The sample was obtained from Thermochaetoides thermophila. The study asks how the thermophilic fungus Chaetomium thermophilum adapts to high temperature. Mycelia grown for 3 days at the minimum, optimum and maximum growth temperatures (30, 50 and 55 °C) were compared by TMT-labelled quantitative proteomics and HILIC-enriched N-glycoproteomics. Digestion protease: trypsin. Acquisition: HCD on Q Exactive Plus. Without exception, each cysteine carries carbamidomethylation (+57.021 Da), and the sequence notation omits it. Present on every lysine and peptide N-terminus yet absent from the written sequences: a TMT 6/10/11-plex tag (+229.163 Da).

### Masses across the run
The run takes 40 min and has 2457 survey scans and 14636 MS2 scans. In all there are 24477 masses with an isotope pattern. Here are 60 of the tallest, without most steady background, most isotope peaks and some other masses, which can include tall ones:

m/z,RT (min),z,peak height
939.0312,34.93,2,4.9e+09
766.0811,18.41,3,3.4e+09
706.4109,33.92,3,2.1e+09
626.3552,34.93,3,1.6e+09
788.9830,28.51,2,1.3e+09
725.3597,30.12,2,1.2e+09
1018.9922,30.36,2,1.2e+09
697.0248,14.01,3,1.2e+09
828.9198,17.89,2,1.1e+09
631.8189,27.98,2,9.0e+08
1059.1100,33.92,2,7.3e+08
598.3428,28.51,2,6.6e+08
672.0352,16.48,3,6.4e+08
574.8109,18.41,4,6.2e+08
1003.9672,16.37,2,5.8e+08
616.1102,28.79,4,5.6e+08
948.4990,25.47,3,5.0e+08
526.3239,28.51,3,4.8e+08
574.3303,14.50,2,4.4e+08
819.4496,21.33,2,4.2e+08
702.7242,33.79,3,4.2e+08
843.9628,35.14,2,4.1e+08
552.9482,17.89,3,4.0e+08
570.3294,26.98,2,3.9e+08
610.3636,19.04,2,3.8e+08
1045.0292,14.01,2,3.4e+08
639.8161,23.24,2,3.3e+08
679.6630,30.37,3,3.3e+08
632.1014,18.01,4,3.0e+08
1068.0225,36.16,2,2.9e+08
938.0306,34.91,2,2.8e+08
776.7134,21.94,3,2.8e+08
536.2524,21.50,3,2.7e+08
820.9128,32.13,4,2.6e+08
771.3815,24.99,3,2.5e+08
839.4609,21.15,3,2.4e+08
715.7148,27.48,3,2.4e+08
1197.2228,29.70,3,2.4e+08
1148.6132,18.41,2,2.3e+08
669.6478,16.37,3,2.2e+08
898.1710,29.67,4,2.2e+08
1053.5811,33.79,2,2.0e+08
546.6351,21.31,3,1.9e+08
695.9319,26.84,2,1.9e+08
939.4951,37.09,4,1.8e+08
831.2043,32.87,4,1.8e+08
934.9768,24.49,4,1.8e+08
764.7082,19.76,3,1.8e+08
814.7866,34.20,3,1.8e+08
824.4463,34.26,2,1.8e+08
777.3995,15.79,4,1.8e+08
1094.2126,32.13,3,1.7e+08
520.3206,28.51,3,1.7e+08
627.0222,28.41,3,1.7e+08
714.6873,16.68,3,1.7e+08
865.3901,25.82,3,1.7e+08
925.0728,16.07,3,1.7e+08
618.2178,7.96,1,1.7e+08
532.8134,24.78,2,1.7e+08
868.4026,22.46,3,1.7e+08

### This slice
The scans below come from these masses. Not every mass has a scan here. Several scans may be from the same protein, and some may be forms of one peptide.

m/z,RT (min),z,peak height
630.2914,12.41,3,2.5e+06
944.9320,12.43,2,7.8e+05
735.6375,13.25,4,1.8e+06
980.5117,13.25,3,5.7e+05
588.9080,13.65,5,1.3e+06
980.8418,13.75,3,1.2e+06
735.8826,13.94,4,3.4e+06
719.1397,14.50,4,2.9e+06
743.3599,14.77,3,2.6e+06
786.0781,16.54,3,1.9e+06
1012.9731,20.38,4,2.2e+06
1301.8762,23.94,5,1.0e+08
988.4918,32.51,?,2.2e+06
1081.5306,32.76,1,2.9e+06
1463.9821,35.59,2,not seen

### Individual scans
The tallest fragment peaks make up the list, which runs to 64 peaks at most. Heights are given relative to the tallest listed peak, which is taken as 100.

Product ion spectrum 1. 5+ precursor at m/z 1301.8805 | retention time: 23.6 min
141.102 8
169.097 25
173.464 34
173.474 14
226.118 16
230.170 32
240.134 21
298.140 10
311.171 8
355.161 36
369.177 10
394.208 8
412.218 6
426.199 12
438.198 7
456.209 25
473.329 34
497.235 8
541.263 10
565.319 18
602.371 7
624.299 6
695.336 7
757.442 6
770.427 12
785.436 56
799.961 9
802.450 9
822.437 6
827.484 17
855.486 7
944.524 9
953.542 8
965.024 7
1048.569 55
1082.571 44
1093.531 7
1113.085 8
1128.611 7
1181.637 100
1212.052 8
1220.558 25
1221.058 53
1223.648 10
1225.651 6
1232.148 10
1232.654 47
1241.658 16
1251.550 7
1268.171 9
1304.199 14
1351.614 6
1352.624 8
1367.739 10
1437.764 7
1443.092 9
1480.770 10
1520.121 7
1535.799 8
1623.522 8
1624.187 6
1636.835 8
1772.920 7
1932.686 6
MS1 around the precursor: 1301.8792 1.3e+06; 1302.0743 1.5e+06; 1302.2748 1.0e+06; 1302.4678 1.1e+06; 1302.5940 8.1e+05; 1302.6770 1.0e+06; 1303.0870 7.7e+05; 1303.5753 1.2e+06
Ions assigned: none made
What it could be: unidentified

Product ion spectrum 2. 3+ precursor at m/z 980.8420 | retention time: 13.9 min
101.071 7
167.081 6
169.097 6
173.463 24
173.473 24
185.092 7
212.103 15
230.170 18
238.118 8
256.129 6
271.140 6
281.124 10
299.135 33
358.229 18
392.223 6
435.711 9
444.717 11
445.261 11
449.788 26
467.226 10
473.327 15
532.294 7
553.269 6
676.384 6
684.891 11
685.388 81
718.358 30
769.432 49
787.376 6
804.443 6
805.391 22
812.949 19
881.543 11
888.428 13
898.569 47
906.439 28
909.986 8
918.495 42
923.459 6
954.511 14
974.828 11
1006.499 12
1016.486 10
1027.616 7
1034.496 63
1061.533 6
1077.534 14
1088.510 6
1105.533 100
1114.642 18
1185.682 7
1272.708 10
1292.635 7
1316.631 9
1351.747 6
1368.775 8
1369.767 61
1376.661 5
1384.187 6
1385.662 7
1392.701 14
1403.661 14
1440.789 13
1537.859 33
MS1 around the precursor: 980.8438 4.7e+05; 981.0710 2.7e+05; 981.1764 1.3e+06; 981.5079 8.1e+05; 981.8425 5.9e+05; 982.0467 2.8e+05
Ions assigned:
ion	m/z
y2	473.33
y6	898.57
y6++	449.79
y7	1027.62
y8	1114.64
y9	1185.68
y10	1272.71
y11	1369.77
y11++	685.39
y13	1537.86
y13++	769.43
y14++	812.95
y16++	918.50
b1	358.23
b2	445.26
b3	532.29
b5	718.36
b6	805.39
b7	906.44
b8	1034.50
b9	1105.53
b11	1316.63
b12	1403.66
y6-NH3	881.54
y11-H2O	1351.75
y11-H2O++	676.38
y16-NH3++	909.99
b6-H2O	787.38
b7-H2O	888.43
b8-H2O	1016.49
b9-NH3	1088.51
b12-H2O	1385.66
a8	1006.50
a9	1077.53
int SP-H2O	167.08
int AP	169.10
int SP	185.09
int PN	212.10
int SPA-H2O	238.12
int SPA	256.13
int PNS-H2O	281.12
int PNS	299.14
int PNSPA	467.23
imm. Q	101.07
tag ion	230.17
What it could be:
* QSSGESTQAPNSPAPSASQ[+0.9840]PATRPK (0.99)
Source protein: Translation initiation factor 4B-like protein (CTHT_0026950, G0S6U9, Chaetomium thermophilum)

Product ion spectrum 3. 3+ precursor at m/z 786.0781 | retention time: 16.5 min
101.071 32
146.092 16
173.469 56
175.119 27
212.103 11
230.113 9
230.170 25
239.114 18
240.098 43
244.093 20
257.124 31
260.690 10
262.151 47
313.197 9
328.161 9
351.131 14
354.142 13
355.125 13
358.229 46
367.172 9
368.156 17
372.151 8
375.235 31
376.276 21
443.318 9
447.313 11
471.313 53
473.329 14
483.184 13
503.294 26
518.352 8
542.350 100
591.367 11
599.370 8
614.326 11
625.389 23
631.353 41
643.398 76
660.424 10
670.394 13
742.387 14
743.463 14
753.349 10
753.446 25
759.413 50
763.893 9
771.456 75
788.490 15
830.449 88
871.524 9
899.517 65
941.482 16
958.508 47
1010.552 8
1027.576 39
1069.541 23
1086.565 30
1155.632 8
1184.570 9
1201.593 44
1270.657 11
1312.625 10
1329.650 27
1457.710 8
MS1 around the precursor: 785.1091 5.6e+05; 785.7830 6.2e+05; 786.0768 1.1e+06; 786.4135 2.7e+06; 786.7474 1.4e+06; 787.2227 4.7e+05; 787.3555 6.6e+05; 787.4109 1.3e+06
Ions assigned:
ion	m/z
y1	175.12
y2	262.15
y3	375.24
y4	503.29
y5	631.35
y6	759.41
y7	830.45
y8	958.51
y9	1086.57
y10	1201.59
y11	1329.65
y12	1457.71
b1	358.23
b2	471.31
b3	542.35
b4	643.40
b5	771.46
b6	899.52
b7	1027.58
b8	1155.63
b9	1270.66
y5-NH3	614.33
y6-NH3	742.39
y8-NH3	941.48
y9-NH3	1069.54
y10-NH3	1184.57
y11-NH3	1312.63
b4-H2O	625.39
b5-H2O	753.45
b7-NH3	1010.55
a2	443.32
a5	743.46
a6	871.52
int TQ-H2O	212.10
int TQ	230.11
int QD	244.09
int QQ	257.12
int QQA	328.16
int QQD	372.15
imm. Q	101.07
tag ion	230.17
What it could be:
* QIATQQQQDQQAQQQLSR (0.99)
Source protein: SPX domain-containing protein (CTHT_0046040, G0S9I8, Chaetomium thermophilum)

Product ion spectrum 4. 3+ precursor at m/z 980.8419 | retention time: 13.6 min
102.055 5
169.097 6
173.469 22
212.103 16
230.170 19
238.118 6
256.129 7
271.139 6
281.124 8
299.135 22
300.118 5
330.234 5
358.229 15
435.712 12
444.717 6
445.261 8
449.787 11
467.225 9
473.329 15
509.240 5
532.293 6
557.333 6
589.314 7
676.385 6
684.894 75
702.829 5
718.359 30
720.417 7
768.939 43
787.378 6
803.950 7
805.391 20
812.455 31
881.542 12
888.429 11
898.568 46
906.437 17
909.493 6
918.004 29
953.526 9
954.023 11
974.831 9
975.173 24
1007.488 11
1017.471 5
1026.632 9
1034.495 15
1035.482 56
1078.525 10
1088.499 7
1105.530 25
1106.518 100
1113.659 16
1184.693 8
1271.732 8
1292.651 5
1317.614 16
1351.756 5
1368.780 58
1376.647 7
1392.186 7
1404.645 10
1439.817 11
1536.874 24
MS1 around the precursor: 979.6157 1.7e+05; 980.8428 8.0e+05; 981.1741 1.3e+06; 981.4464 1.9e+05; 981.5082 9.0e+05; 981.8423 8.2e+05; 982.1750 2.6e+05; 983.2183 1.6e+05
The same precursor as scan 2 and at about the same time. A modification may sit on another residue here, which would move the fragments between the two sites. Shared peaks include that scan's b2, b3, b5, b6, b7, y2, y6 and y6++.
Ions assigned:
ion	m/z
y2	473.33
y6	898.57
y6++	449.79
y7	1026.63
y8	1113.66
y8++	557.33
y9	1184.69
y10	1271.73
y11	1368.78
y11++	684.89
y12	1439.82
y12++	720.42
y13	1536.87
y13++	768.94
y14++	812.46
y16++	918.00
y17++	953.53
b1	358.23
b2	445.26
b3	532.29
b4	589.31
b5	718.36
b6	805.39
b7	906.44
b8	1035.48
b9	1106.52
b11	1317.61
b12	1404.65
y6-NH3	881.54
y11-NH3	1351.76
y11-NH3++	676.39
y14-NH3++	803.95
y16-NH3++	909.49
b6-H2O	787.38
b7-H2O	888.43
b8-H2O	1017.47
b9-H2O	1088.50
a1	330.23
a8	1007.49
a9	1078.53
a12	1376.65
prec-H2O+++	974.83
prec-NH3+++	975.17
int AP	169.10
int PN	212.10
int SPA-H2O	238.12
int SPA	256.13
int PNS-H2O	281.12
int PNS	299.14
int PNSPA	467.23
imm. E	102.06
tag ion	230.17
y17++ isotope	954.02
What it could be:
* QSSGESTQ[+0.9840]APNSPAPSASQPATRPK (0.85)
* QSSGESTQAPN[+0.9840]SPAPSASQPATRPK (0.10)
These differ only in where the modification sits.
Source protein: Translation initiation factor 4B-like protein (CTHT_0026950, G0S6U9, Chaetomium thermophilum)

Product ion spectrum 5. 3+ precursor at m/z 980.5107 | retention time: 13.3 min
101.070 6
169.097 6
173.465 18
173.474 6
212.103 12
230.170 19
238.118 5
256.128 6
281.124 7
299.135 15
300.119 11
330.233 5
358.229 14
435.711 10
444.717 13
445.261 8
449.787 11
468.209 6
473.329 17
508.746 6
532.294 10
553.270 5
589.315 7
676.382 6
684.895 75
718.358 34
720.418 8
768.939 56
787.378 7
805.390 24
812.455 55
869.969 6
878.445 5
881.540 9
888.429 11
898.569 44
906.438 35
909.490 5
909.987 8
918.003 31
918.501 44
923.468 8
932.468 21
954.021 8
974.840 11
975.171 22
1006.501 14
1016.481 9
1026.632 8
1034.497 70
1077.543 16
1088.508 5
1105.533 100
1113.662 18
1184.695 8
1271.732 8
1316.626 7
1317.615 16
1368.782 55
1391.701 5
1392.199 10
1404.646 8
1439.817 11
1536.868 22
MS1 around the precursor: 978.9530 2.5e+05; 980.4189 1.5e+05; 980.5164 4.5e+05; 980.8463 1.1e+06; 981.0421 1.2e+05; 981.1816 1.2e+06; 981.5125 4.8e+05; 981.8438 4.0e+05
Against scan 4, this peptide measures about 0.99 Da lighter. Recurring here: that scan's y11, y11++, y12, y12++, y13, y13++, y14++ and y16++. Moved by the same mass: that scan's b8 to 1034.50, b9 to 1105.53, b11 to 1316.63.
Ions assigned:
ion	m/z
y2	473.33
y6	898.57
y6++	449.79
y7	1026.63
y8	1113.66
y9	1184.70
y10	1271.73
y11	1368.78
y11++	684.90
y12	1439.82
y12++	720.42
y13	1536.87
y13++	768.94
y14++	812.46
y16++	918.00
b1	358.23
b2	445.26
b3	532.29
b4	589.32
b5	718.36
b6	805.39
b7	906.44
b8	1034.50
b9	1105.53
b11	1316.63
y6-NH3	881.54
y11-NH3++	676.38
y16-NH3++	909.49
b6-H2O	787.38
b7-H2O	888.43
b8-H2O	1016.48
b9-NH3	1088.51
a1	330.23
a7	878.45
a8	1006.50
a9	1077.54
prec-NH3+++	974.84
int AP	169.10
int PN	212.10
int SPA-H2O	238.12
int SPA	256.13
int PNS-H2O	281.12
int PNS	299.14
imm. Q	101.07
tag ion	230.17
y16-NH3++ isotope	909.99
y16++ isotope	918.50
prec-NH3+++ isotope	975.17
What it could be:
* QSSGESTQAPNSPAPSASQPATRPK (0.99)
Source protein: Translation initiation factor 4B-like protein (CTHT_0026950, G0S6U9, Chaetomium thermophilum)

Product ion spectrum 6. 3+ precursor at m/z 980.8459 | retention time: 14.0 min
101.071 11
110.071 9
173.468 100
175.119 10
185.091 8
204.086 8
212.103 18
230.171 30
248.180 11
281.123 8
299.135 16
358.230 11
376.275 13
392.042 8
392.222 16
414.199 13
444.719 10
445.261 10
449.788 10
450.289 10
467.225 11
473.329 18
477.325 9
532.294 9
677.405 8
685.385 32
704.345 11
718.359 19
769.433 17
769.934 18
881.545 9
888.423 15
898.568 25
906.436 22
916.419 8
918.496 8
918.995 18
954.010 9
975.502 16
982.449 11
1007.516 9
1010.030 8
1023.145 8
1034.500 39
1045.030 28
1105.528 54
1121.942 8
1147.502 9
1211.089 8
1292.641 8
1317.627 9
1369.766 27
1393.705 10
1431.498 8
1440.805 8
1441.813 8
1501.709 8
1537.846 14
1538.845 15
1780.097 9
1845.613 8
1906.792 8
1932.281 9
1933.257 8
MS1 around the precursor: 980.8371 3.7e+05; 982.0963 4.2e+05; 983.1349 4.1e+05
The same precursor as scan 2 and at about the same time. Shared peaks include scan 2's y2, y6, y6++, y11, y11++, y13, y13++ and y16++.
Ions assigned:
ion	m/z
y1	376.28
y2	473.33
y6	898.57
y6++	449.79
y11	1369.77
y11++	685.39
y12	1440.81
y13	1537.85
y13++	769.43
y16++	918.50
y17++	954.01
b1	358.23
b2	445.26
b3	532.29
b5	718.36
b7	906.44
b8	1034.50
b9	1105.53
y6-NH3	881.55
b7-H2O	888.42
int PNS-H2O	281.12
int PNS	299.14
int PNSPA	467.23
imm. Q	101.07
tag ion	230.17
y6++ isotope	450.29
y13++ isotope	769.93
y12 isotope	1441.81
y13 isotope	1538.85
What it could be:
* QSSGESTQAPNSPAPSASQ[+0.9840]PATRPK (0.95)
Source protein: Translation initiation factor 4B-like protein (CTHT_0026950, G0S6U9, Chaetomium thermophilum)

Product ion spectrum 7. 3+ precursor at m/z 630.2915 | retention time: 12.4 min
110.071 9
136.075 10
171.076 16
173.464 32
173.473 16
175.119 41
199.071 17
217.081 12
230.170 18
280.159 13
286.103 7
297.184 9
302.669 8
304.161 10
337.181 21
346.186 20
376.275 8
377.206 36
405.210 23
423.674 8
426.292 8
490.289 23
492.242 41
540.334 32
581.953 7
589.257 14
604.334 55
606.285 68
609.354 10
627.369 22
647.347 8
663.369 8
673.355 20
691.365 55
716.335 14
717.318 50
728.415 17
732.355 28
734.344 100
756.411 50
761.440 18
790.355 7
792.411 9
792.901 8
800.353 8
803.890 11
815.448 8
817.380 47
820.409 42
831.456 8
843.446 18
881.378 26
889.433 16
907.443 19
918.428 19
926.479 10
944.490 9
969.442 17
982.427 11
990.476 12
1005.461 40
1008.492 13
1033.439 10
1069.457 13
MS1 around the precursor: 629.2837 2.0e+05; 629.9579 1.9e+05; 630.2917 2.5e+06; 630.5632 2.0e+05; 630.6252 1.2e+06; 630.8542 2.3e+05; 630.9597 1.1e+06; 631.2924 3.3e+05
Ions assigned:
ion	m/z
y1	175.12
y2	304.16
y3	405.21
y4	492.24
y5	606.29
y6	734.34
y7	881.38
y8	982.43
y9	1069.46
b1	377.21
b2	490.29
b3	604.33
b4	691.37
b5	820.41
b6	907.44
b7	1008.49
y5-NH3	589.26
y6-H2O	716.34
y6-NH3	717.32
y7-CH4SO	817.38
y8-CH4SO	918.43
y9-CH4SO	1005.46
b2-CH4SO	426.29
b3-CH4SO	540.33
b4-CH4SO	627.37
b4-H2O	673.36
b5-CH4SO	756.41
b6-CH4SO	843.45
b6-H2O	889.43
b7-CH4SO	944.49
b7-H2O	990.48
a4	663.37
a5	792.41
int SE-H2O	199.07
int SE	217.08
tag ion	230.17
What it could be:
* M[+15.9949]LNSESTM[+15.9949]QNSTER (0.99)
Source protein: General negative regulator of transcription subunit 1 (CTHT_0042750, G0SAL9, Chaetomium thermophilum)

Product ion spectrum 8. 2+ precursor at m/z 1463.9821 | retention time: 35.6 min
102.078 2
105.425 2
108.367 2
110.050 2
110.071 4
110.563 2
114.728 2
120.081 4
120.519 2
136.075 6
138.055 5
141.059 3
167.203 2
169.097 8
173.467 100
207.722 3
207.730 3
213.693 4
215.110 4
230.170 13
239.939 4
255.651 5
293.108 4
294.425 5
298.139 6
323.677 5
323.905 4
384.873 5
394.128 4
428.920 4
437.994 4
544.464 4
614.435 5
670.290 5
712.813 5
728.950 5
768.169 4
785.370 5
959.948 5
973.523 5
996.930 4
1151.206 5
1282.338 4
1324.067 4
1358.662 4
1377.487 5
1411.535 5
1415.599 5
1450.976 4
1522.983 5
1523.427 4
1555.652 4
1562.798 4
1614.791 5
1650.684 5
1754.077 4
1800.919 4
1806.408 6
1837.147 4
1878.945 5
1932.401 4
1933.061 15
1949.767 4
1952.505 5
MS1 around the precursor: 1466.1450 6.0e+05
Ions assigned: none made
What it could be: no confident match

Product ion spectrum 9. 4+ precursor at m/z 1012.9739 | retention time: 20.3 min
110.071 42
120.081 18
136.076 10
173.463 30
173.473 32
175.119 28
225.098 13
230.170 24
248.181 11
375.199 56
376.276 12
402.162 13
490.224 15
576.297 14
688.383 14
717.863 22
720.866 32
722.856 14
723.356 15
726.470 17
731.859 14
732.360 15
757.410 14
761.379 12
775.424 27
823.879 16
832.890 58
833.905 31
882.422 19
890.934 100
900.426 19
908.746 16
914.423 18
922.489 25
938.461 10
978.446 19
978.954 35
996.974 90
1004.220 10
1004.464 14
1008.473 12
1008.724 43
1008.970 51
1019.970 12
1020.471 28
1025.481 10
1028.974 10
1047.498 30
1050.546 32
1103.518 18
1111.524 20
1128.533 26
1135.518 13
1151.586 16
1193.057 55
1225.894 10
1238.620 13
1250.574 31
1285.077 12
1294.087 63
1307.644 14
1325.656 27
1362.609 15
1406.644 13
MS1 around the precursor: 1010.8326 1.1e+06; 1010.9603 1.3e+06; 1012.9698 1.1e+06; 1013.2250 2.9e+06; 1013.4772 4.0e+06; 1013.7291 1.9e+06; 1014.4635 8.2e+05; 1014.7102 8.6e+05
Ions assigned:
ion	m/z
y1	175.12
y3	375.20
y4	490.22
y6	732.36
y10	1128.53
y13++	720.87
y15++	833.91
y16++	890.93
y18++	996.97
y19++	1047.50
y20++	1111.52
y21++	1193.06
y22++	1250.57
y23++	1294.09
y24++	1362.61
y24+++	908.75
b5	688.38
b6	775.42
b7	922.49
b8	1050.55
b9	1151.59
b10	1238.62
b11	1325.66
b12++	731.86
b14++	832.89
b15++	914.42
b16++	978.45
b17++	1028.97
y16-NH3++	882.42
y23-H2O++	1285.08
b6-H2O	757.41
b11-H2O	1307.64
b12-H2O++	722.86
b12-NH3++	723.36
b14-H2O++	823.88
b17-H2O++	1019.97
b17-NH3++	1020.47
prec-H2O++++	1008.47
prec-NH3++++	1008.72
int SH	225.10
imm. H	110.07
imm. F	120.08
imm. Y	136.08
tag ion	230.17
b16++ isotope	978.95
prec-NH3++++ isotope	1008.97
What it could be:
* VGQSSSFQTSSHSDYQTPDNPEGVRPGQNIEDAER (0.99)
Source protein: Serine-threonine rich protein (CTHT_0037230, G0S7W5, Chaetomium thermophilum)

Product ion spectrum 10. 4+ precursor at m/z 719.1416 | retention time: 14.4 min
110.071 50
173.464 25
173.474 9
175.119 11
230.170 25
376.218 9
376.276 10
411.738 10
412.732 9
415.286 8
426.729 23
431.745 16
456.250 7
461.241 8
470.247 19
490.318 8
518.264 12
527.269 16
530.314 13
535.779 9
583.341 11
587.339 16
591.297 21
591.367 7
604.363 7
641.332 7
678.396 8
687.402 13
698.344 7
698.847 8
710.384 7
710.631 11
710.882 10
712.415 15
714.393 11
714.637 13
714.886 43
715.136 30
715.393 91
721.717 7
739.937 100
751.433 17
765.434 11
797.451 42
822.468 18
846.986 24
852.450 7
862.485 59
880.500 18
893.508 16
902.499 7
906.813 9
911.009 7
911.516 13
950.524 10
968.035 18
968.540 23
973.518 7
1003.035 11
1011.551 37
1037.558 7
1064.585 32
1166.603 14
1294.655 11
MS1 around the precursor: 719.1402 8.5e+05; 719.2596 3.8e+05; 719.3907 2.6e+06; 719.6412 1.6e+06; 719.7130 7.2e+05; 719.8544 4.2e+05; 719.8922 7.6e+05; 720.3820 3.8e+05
Ions assigned:
ion	m/z
y1	175.12
y6	712.42
y8	880.50
y10	1064.59
y12++	739.94
y13++	797.45
y14++	846.99
y15++	911.01
y16++	968.04
y17++	1011.55
b4	530.31
b5	587.34
b6	715.39
b7	852.45
b7++	426.73
b8++	470.25
b9++	527.27
b10++	591.30
b12++	698.34
y15-NH3++	902.50
y17-NH3++	1003.04
b8-H2O++	461.24
b9-H2O++	518.26
a6	687.40
prec-H2O++++	714.64
prec-NH3++++	714.89
int GK	415.29
imm. H	110.07
tag ion	230.17
b12++ isotope	698.85
prec-NH3++++ isotope	715.14
y15++ isotope	911.52
y16++ isotope	968.54
What it could be:
* GATAGQHSNQVN[+0.9840]GKPSPAPQQALR (0.99)
Source protein: SWR1-complex protein 3 domain-containing protein (CTHT_0018040, G0S2Q0, Chaetomium thermophilum)

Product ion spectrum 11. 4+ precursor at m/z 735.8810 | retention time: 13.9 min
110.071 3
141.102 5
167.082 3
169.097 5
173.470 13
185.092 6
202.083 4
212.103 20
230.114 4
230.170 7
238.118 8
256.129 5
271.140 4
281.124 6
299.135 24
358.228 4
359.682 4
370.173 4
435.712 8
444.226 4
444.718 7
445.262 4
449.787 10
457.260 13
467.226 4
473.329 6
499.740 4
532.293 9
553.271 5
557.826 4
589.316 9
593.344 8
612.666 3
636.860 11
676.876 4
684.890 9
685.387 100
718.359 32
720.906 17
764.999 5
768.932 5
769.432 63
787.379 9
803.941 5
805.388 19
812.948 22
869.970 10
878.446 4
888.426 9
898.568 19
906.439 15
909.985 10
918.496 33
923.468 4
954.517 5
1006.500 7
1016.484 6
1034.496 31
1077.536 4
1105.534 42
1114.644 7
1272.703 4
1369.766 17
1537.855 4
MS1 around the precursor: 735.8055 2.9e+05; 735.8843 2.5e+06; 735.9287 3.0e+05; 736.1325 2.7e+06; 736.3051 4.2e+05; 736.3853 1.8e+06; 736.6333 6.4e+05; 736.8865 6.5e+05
Same neutral mass as scan 4, at another charge and at about the same time. A modification may sit on another residue here, which would move the fragments between the two sites. The peaks in common include scan 4's b3, b4, b5, b6, b7, y2, y6 and y6++.
Ions assigned:
ion	m/z
y2	473.33
y6	898.57
y6++	449.79
y8	1114.64
y8++	557.83
y9++	593.34
y10	1272.70
y10++	636.86
y11	1369.77
y11++	685.39
y11+++	457.26
y12++	720.91
y13	1537.86
y13++	769.43
y14++	812.95
y15++	869.97
y16++	918.50
y16+++	612.67
b1	358.23
b2	445.26
b3	532.29
b4	589.32
b5	718.36
b6	805.39
b7	906.44
b8	1034.50
b9	1105.53
y11-NH3++	676.88
y14-H2O++	803.94
y16-NH3++	909.99
b6-H2O	787.38
b7-H2O	888.43
b8-H2O	1016.48
a7	878.45
a8	1006.50
a9	1077.54
int AP-CO	141.10
int SP-H2O	167.08
int AP	169.10
int SP	185.09
int NS	202.08
int PN	212.10
int TQ	230.11
int SPA-H2O	238.12
int SPA	256.13
int PNS-H2O	281.12
int PNS	299.14
int APNS	370.17
int PNSPA	467.23
tag ion	230.17
What it could be:
* QSSGESTQAPNSPAPSASQ[+0.9840]PATRPK (0.95)
Source protein: Translation initiation factor 4B-like protein (CTHT_0026950, G0S6U9, Chaetomium thermophilum)

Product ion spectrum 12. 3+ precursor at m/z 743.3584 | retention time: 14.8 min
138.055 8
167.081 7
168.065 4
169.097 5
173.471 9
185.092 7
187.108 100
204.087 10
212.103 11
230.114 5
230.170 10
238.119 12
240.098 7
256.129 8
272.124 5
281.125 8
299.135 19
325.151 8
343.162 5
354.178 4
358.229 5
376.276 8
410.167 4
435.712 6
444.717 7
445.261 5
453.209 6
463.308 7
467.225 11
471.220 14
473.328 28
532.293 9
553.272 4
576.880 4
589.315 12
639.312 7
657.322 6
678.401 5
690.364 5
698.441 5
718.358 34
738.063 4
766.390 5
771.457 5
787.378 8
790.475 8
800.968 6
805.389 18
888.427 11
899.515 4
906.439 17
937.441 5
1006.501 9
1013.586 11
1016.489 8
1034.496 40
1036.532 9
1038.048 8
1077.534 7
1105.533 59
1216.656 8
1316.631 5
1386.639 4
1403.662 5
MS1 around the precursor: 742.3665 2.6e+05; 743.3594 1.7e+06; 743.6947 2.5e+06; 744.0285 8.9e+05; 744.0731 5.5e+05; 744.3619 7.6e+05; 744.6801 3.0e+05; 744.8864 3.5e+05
Against scan 5, this peptide measures about 711.46 Da lighter. The peaks in common include scan 5's b3, b4, b5, b6, b7, b8, b9 and b11. Moved by the same mass: that scan's y6 to 187.11 (y2 here), y11 to 657.32 (y7 here).
Ions assigned:
ion	m/z
y2	187.11
y7	657.32
b1	358.23
b2	445.26
b3	532.29
b4	589.32
b5	718.36
b6	805.39
b7	906.44
b8	1034.50
b9	1105.53
b11	1316.63
b12	1403.66
y2-H2O	169.10
y7-H2O	639.31
b6-H2O	787.38
b7-H2O	888.43
b8-H2O	1016.49
b12-NH3	1386.64
a5	690.36
a8	1006.50
a9	1077.53
int SP-H2O	167.08
int SP	185.09
int PN	212.10
int TQ	230.11
int SPA-H2O	238.12
int SPA	256.13
int PNS-H2O	281.13
int PNS	299.14
int PSAS	343.16
int PNSPA	467.23
int PSASQ	471.22
tag ion	230.17
What it could be:
* QSSGESTQAPNSPAPSASQPA (0.99)
Source protein: Translation initiation factor 4B-like protein (CTHT_0026950, G0S6U9, Chaetomium thermophilum)

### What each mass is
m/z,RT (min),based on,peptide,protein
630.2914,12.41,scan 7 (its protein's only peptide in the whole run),M[+15.9949]LNSESTM[+15.9949]QNSTER,General negative regulator of transcription subunit 1 (G0SAL9) (rests on one peptide)
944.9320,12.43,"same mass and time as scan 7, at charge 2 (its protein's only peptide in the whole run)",M[+15.9949]LNSESTM[+15.9949]QNSTER,General negative regulator of transcription subunit 1 (G0SAL9) (rests on one peptide)
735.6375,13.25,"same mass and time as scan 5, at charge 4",QSSGESTQAPNSPAPSASQPATRPK,Translation initiation factor 4B-like protein (G0S6U9)
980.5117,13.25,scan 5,QSSGESTQAPNSPAPSASQPATRPK,Translation initiation factor 4B-like protein (G0S6U9)
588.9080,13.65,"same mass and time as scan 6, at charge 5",QSSGESTQAPNSPAPSASQ[+0.9840]PATRPK,Translation initiation factor 4B-like protein (G0S6U9)
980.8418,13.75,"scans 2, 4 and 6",QSSGESTQAPNSPAPSASQ[+0.9840]PATRPK,Translation initiation factor 4B-like protein (G0S6U9)
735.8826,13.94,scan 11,QSSGESTQAPNSPAPSASQ[+0.9840]PATRPK,Translation initiation factor 4B-like protein (G0S6U9)
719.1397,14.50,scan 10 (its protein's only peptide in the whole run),GATAGQHSNQVN[+0.9840]GKPSPAPQQALR,SWR1-complex protein 3 domain-containing protein (G0S2Q0) (rests on one peptide)
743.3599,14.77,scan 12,QSSGESTQAPNSPAPSASQPA,Translation initiation factor 4B-like protein (G0S6U9)
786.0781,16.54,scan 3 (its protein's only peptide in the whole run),QIATQQQQDQQAQQQLSR,SPX domain-containing protein (G0S9I8) (rests on one peptide)
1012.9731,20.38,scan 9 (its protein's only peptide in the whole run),VGQSSSFQTSSHSDYQTPDNPEGVRPGQNIEDAER,Serine-threonine rich protein (G0S7W5) (rests on one peptide)
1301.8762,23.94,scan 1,no label,-
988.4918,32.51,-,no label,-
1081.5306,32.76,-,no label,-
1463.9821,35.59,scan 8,no label,-

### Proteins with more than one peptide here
- Scans 2, 4, 5, 6, 11 and 12: 2 peptides of Translation initiation factor 4B-like protein (CTHT_0026950, G0S6U9, Chaetomium thermophilum). These scans cover residues 284-308 of its 526 residues.